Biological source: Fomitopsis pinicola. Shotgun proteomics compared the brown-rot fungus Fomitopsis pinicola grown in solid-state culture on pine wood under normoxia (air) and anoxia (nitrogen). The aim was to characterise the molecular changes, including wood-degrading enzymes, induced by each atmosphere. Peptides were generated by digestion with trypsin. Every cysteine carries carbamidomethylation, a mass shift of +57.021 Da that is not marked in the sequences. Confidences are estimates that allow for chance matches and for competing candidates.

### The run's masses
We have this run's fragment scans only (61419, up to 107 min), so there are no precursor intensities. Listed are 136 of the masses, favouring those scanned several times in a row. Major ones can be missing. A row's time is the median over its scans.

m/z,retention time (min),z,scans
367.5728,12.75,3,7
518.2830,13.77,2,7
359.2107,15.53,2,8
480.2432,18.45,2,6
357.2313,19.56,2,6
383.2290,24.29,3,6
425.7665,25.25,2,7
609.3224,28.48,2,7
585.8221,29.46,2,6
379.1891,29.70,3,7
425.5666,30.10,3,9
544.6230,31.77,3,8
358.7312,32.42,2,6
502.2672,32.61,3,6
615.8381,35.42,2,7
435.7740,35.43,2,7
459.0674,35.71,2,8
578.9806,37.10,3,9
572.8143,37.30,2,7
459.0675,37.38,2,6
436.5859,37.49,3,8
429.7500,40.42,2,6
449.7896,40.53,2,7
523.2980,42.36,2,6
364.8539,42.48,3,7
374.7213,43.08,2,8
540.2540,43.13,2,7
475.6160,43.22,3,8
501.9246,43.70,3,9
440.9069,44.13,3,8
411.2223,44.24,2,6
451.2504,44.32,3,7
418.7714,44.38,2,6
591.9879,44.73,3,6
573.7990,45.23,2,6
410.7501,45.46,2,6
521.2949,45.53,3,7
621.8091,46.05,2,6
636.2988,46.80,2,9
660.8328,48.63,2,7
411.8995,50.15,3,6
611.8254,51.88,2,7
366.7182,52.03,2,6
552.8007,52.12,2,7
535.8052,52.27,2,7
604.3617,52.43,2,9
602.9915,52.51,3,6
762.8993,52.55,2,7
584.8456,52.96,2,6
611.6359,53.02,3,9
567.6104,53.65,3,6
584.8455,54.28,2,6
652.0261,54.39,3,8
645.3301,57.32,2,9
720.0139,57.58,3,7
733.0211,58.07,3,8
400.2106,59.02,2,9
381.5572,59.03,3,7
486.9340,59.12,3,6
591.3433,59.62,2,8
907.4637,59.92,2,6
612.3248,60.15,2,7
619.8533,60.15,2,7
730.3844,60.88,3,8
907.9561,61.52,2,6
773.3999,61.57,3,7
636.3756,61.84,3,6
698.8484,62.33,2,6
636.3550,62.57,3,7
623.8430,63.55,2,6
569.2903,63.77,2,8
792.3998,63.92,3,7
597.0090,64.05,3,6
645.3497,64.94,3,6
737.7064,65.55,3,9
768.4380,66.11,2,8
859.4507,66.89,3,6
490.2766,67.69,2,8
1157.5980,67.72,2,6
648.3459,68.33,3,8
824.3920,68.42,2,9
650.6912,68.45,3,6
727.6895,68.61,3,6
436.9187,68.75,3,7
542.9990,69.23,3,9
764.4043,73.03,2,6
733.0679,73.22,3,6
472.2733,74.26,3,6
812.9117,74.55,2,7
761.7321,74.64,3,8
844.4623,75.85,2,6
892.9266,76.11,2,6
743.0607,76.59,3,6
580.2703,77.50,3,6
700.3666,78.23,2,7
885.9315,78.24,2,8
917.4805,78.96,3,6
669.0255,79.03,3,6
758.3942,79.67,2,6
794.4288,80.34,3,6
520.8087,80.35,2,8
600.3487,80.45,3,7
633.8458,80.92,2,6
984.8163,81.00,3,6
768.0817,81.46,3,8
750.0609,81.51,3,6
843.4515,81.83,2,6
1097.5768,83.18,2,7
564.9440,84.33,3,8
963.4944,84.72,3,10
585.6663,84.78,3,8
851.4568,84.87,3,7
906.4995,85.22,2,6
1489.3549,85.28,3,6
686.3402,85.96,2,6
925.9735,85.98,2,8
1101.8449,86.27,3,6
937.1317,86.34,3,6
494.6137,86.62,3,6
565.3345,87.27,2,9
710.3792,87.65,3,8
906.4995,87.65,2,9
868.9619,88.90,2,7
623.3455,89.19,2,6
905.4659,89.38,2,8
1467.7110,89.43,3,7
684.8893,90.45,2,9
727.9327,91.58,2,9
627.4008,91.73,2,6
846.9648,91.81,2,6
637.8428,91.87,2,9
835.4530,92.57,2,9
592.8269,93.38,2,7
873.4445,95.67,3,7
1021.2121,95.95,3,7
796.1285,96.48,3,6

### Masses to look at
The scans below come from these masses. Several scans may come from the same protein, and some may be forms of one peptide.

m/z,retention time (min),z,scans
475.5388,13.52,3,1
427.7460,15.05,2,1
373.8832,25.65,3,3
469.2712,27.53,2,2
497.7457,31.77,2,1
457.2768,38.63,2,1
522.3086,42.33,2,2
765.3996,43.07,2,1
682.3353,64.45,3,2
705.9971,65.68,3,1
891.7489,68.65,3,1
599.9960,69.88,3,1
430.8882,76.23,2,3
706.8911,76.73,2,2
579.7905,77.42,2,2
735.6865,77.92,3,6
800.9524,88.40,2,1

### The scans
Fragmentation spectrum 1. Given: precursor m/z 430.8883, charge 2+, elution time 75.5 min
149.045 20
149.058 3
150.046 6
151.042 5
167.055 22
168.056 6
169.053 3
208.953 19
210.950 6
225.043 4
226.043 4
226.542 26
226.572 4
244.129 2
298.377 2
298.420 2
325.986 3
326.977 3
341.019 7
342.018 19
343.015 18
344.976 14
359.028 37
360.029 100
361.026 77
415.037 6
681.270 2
Assigned peaks: none
Putative peptide: unknown

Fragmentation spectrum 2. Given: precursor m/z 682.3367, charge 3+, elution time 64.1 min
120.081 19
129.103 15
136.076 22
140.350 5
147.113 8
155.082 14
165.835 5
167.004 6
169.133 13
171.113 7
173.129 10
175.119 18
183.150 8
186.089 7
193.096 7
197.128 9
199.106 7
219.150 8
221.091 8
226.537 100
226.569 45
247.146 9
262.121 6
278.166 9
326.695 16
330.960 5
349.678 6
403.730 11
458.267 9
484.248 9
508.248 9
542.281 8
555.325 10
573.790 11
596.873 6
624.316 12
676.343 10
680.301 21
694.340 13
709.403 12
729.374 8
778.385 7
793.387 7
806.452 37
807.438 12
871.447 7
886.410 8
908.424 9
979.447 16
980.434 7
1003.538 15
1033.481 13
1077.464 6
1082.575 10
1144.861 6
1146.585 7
Assigned peaks:
y1 +R 175.119
y4 +FAD 508.248
y6 +GD 680.301
y7 +L 793.387
y8 +D 908.424
y9 +A 979.447
y15 2+ 778.385
b2 +TP 199.106
b9 2+ 484.248
a2 171.113
p-H2O 3+ 676.343
immonium F 120.081
immonium Y 136.076
Putative peptide: TPYKPPDAPVADLGDFADR, probability 0.99
Source protein: SUN domain-containing protein (FOMPIDRAFT_1138713, S8EMY1, Fomitopsis schrenkii)

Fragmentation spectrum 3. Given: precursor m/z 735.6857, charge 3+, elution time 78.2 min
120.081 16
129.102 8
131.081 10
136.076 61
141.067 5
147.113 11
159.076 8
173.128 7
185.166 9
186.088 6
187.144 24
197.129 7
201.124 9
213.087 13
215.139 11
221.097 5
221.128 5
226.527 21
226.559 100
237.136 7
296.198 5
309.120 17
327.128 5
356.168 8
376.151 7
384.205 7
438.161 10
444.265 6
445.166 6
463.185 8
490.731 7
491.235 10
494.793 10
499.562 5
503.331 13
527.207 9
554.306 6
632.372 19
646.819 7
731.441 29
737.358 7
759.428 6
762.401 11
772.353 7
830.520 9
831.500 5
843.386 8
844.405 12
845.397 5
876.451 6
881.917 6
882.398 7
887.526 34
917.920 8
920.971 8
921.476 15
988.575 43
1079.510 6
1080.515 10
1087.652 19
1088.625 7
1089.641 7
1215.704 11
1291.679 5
Assigned peaks: none
Putative peptide: no reliable match

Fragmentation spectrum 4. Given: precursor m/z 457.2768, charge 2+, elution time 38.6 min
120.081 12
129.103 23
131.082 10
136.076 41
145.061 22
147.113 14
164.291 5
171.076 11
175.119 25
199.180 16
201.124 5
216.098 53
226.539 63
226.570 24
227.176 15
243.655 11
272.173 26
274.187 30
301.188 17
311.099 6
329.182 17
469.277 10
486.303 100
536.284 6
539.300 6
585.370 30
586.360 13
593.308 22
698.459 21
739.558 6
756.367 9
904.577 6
Assigned peaks:
y1 +R 175.119
y4 +PLT 486.303
y4 2+ 243.655
y5 +V 585.370
y6 +L 698.459
b2 +SG 145.061
b3 +A 216.098
b4 +L 329.182
y4-NH3 469.277
a4 301.188
Putative peptide: SGALVPLTR, probability 0.99
Source protein: Vacuolar protein 8 (DAEQUDRAFT_728898, A0A165P1U0, Daedalea quercina)

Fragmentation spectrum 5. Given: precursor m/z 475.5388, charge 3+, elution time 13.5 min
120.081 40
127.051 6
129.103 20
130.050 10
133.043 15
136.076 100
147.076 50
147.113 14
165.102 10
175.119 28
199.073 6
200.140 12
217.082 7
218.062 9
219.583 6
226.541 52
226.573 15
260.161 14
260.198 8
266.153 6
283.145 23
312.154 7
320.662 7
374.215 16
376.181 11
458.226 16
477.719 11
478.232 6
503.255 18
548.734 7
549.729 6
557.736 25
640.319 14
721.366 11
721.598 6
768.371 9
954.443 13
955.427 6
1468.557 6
Assigned peaks:
y1 +R 175.119
y3 +AQ 374.215
y4 +E 503.255
y5 +H 640.319
y5 2+ 320.662
y6 +Q 768.371
y8 +GE 954.443
y8 2+ 477.719
y9 2+ +C 557.736
y5-NH3 2+ 312.154
y6-NH3 2+ 376.181
y9-H2O 2+ 548.734
a2 283.145
internal CG 218.062
immonium F 120.081
immonium C(cam) 133.043
immonium Y 136.076
Putative peptide: YFCGEQHEAQR, probability 0.99
Source protein: Uncharacterized protein (FOMPIDRAFT_1022756, S8FMQ8, Fomitopsis schrenkii)

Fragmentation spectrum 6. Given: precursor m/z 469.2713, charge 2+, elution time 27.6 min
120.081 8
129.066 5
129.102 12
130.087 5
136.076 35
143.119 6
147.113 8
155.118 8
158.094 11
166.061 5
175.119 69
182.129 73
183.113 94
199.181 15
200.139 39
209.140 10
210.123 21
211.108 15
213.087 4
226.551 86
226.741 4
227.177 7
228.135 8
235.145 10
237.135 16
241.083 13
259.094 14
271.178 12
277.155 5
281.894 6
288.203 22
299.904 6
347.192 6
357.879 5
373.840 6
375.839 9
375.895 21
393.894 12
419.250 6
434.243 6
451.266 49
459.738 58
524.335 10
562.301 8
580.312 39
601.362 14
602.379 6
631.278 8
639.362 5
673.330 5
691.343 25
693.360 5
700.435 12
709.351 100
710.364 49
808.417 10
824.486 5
Assigned peaks: none
Putative peptide: not identified

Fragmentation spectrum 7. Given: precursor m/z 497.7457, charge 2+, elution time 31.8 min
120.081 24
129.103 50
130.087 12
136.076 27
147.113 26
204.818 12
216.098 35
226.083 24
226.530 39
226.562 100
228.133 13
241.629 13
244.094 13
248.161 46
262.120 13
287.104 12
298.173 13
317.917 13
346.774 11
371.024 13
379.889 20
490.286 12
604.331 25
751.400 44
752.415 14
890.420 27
Assigned peaks:
y1 +K 147.113
y2 +T 248.161
y4 +LE 490.286
y5 +N 604.331
y6 +F 751.400
b2 +NE 244.094
y1-H2O 129.103
y1-NH3 130.087
b2-H2O 226.083
a2 216.098
internal NL 228.133
internal FN 262.120
immonium F 120.081
Putative peptide: NEFNLETK, probability 0.99
Source protein: Ras-domain-containing protein (DAEQUDRAFT_725863, A0A165R2R7, Daedalea quercina)

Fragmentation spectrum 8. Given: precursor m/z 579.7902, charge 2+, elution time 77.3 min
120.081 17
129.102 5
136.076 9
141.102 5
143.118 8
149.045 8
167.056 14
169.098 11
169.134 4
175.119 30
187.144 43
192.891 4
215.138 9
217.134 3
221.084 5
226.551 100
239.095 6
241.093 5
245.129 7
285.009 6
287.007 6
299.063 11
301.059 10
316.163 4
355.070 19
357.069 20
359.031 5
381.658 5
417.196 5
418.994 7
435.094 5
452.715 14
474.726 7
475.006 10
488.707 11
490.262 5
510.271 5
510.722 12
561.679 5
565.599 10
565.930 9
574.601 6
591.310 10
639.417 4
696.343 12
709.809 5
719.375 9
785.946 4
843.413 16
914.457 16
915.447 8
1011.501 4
Assigned peaks:
y1 +R 175.119
y4 +ATY 510.271
y5 +W 696.343
y6 +F 843.413
y7 +A 914.457
y8 +P 1011.501
b2 +FP 245.129
b3 +A 316.163
a2 217.134
immonium F 120.081
immonium Y 136.076
Putative peptide: FPAFWATYR, probability 0.99
Source protein: Eukaryotic translation initiation factor 3 subunit K (FOMPIDRAFT_1058067, S8G1S3, Fomitopsis schrenkii)

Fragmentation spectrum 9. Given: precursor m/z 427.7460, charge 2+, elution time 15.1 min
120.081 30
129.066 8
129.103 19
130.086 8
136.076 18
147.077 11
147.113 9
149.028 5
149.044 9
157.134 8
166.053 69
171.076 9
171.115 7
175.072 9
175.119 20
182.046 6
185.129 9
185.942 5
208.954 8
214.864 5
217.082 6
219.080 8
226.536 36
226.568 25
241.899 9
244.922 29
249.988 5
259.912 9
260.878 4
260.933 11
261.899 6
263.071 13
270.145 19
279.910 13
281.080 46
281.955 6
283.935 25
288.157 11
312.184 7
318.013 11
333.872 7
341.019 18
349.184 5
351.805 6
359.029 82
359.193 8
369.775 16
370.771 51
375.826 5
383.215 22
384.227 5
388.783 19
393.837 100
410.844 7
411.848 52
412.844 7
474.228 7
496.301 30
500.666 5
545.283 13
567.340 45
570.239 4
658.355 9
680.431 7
Assigned peaks:
y1 +R 175.119
y2 +H 312.184
y3 +A 383.215
y4 +I 496.301
y5 +A 567.340
y6 +L 680.431
y7 2+ +S 384.227
b2 +SS 175.072
b3 +L 288.157
b4 +A 359.193
b3-H2O 270.145
a2 147.077
Putative peptide: SSLAIAHR, probability 0.99
Source protein: Uncharacterized protein (FOMPIDRAFT_1022756, S8FMQ8, Fomitopsis schrenkii)

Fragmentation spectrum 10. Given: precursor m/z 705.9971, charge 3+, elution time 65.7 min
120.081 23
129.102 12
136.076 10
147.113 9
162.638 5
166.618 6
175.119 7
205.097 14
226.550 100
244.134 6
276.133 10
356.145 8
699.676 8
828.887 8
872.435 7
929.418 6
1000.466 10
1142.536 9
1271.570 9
Assigned peaks:
y1 +R 175.119
y8 929.418
y9 +A 1000.466
y11 +AA 1142.536
y12 +E 1271.570
b2 +FG 205.097
b3 +A 276.133
internal PEE 356.145
immonium F 120.081
Putative peptide: FGATPEEIEAAASAAQMHER, probability 0.90
Source protein: Uncharacterized protein (FOMPIDRAFT_1022756, S8FMQ8, Fomitopsis schrenkii)

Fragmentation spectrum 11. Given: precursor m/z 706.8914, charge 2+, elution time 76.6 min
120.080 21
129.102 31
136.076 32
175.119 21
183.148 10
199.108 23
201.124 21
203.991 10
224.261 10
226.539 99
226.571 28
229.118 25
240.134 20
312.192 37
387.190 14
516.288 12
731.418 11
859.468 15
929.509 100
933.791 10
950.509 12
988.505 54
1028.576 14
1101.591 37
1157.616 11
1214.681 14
Assigned peaks:
y1 +R 175.119
y8 859.468
y9 +E 988.505
y10 +I 1101.591
y11 +L 1214.681
b2 +TP 199.108
b3 +L 312.192
Putative peptide: TPLIENLVSGVDR, probability 0.90
Source protein: Eukaryotic translation initiation factor 3 subunit K (FOMPIDRAFT_1058067, S8G1S3, Fomitopsis schrenkii)

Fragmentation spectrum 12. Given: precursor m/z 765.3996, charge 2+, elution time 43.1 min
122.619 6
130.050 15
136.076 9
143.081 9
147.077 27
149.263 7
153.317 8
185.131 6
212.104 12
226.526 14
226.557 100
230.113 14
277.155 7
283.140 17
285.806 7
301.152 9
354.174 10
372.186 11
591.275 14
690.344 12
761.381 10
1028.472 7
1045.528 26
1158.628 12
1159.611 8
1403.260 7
Assigned peaks:
y5 591.275
y6 +V 690.344
y7 +A 761.381
y10 +GNL 1045.528
y11 +L 1158.628
b2 +AA 143.081
b3 +S 230.113
b4 +A 301.152
b5 +A 372.186
b3-H2O 212.104
b4-H2O 283.140
b5-H2O 354.174
Putative peptide: AASAALGNLAVNTDNK, probability 0.99
Source protein: Vacuolar protein 8 (DAEQUDRAFT_728898, A0A165P1U0, Daedalea quercina)

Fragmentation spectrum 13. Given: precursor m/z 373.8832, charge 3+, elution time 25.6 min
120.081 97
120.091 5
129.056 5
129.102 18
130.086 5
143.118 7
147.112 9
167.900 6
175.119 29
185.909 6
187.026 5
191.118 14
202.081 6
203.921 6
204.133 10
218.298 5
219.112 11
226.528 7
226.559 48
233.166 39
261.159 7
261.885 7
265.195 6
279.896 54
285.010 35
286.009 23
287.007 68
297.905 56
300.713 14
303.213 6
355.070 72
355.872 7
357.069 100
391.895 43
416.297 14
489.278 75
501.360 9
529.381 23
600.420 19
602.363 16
Assigned peaks: none
Putative peptide: unidentified

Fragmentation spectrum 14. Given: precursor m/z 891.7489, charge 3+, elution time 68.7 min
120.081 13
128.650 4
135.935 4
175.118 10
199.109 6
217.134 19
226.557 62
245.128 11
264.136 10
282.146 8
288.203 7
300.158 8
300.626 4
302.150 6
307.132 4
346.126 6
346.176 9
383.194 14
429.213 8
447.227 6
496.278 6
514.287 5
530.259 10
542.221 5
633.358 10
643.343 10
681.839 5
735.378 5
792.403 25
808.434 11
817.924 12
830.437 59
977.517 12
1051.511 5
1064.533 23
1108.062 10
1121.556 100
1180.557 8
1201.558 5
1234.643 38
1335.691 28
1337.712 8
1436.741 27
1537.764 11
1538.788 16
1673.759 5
Assigned peaks:
y1 +R 175.118
y6 735.378
y7 +G 792.403
y9 +CV 1051.511
y10 +E 1180.557
b3 +SEE 346.126
immonium F 120.081
Putative peptide: SEEAEALRDNYTIECVGFENAVR at M+1, probability 0.80
Source protein: Eukaryotic translation initiation factor 3 subunit K (FOMPIDRAFT_1058067, S8G1S3, Fomitopsis schrenkii), if the peptide is right

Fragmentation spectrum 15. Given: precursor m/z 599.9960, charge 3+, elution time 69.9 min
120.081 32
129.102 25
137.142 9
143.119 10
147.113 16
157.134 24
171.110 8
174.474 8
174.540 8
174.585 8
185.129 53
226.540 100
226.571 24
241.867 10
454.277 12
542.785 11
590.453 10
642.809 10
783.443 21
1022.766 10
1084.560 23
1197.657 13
Assigned peaks:
y1 +K 147.113
y4 +HVA 454.277
y7 +TID 783.443
y10 +SDV 1084.560
y10 2+ 542.785
y11 +I 1197.657
b2 +LA 185.129
y1-H2O 129.102
a2 157.134
immonium F 120.081
Putative peptide: LAAPTFISDVTIDHVAK, probability 0.90
Source protein: SUN domain-containing protein (FOMPIDRAFT_1138713, S8EMY1, Fomitopsis schrenkii)

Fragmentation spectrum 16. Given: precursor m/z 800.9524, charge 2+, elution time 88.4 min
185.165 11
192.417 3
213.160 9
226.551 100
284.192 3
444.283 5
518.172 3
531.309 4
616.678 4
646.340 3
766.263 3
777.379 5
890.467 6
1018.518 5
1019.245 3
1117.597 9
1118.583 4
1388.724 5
Assigned peaks:
y4 444.283
y5 +S 531.309
y6 +D 646.340
y7 +M 777.379
y8 +L 890.467
y9 +Q 1018.518
y10 +V 1117.597
y13 +ASL 1388.724
b2 +LV 213.160
b3 +A 284.192
a2 185.165
Putative peptide: LVASLVQLMDSPSLK, probability 0.99
Source protein: Vacuolar protein 8 (DAEQUDRAFT_728898, A0A165P1U0, Daedalea quercina)

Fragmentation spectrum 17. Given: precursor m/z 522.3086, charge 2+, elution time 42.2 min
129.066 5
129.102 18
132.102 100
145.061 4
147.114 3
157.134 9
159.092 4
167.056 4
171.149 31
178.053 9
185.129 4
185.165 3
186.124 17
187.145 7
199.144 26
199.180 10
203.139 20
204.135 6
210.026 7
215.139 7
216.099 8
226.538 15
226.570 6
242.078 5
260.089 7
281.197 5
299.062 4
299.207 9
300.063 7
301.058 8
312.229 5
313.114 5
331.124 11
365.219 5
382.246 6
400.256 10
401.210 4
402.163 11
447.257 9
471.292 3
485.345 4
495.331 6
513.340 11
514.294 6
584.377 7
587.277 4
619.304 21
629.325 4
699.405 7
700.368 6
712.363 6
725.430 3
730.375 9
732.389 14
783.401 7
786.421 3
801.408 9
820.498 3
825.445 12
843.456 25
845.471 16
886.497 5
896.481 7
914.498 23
Assigned peaks:
y1 +K 147.114
y2 +G 204.135
y5 +SGV 447.257
y7 +GD 619.304
y8 +I 732.389
y9 +L 845.471
b2 +VV 199.144
b3 +L 312.229
y1-H2O 129.102
a2 171.149
internal GDS-H2O 242.078
internal GDS 260.089
Putative peptide: VVLIGDSGVGK, probability 0.99
Source protein: Ras-domain-containing protein (DAEQUDRAFT_725863, A0A165R2R7, Daedalea quercina)
Further peaks fit a co-eluting peptide: GKITIADSGAI (2+), giving y1 132.102, b2 186.124, y2 203.139, b3 299.207, b4 400.256, b5 513.340, b6 584.377, b7 699.405, b9 843.456, b10 914.498

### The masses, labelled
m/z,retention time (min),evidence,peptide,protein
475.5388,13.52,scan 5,YFCGEQHEAQR,Uncharacterized protein (S8FMQ8)
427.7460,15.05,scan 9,SSLAIAHR,Uncharacterized protein (S8FMQ8)
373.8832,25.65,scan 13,unassigned,-
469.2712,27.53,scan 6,unassigned,-
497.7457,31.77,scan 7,NEFNLETK,Ras-domain-containing protein (A0A165R2R7)
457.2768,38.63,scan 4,SGALVPLTR,Vacuolar protein 8 (A0A165P1U0)
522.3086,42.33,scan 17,VVLIGDSGVGK,Ras-domain-containing protein (A0A165R2R7)
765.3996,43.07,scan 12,AASAALGNLAVNTDNK,Vacuolar protein 8 (A0A165P1U0)
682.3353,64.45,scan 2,TPYKPPDAPVADLGDFADR,SUN domain-containing protein (S8EMY1)
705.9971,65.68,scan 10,FGATPEEIEAAASAAQMHER,Uncharacterized protein (S8FMQ8)
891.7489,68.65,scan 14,SEEAEALRDNYTIECVGFENAVR at M+1 (uncertain),"Eukaryotic translation initiation factor 3 subunit K (S8G1S3), if the peptide is right"
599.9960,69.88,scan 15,LAAPTFISDVTIDHVAK,SUN domain-containing protein (S8EMY1)
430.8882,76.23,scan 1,unassigned,-
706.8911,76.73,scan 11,TPLIENLVSGVDR,Eukaryotic translation initiation factor 3 subunit K (S8G1S3)
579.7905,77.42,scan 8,FPAFWATYR,Eukaryotic translation initiation factor 3 subunit K (S8G1S3)
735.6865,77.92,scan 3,unassigned,-
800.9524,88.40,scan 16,LVASLVQLMDSPSLK,Vacuolar protein 8 (A0A165P1U0)

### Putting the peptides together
- Scans 2 and 15: 2 peptides of SUN domain-containing protein (FOMPIDRAFT_1138713, S8EMY1, Fomitopsis schrenkii). These scans cover residues 524-542 and 799-815 of its 960 residues.
- Scans 4, 12 and 16: 3 peptides of Vacuolar protein 8 (DAEQUDRAFT_728898, A0A165P1U0, Daedalea quercina). These scans cover residues 108-123, 170-178 and 256-270 of its 622 residues.
- Scans 5, 9 and 10: 3 peptides of Uncharacterized protein (FOMPIDRAFT_1022756, S8FMQ8, Fomitopsis schrenkii). These scans cover residues 492-502, 718-737 and 806-813 of its 1127 residues.
- Scans 7 and 17: 2 peptides of Ras-domain-containing protein (DAEQUDRAFT_725863, A0A165R2R7, Daedalea quercina). These scans cover residues 13-23 and 33-40 of its 212 residues.
- Scans 8 and 11: 2 peptides of Eukaryotic translation initiation factor 3 subunit K (FOMPIDRAFT_1058067, S8G1S3, Fomitopsis schrenkii). These scans cover residues 15-27 and 130-138 of its 244 residues. Scan 14 may belong here too.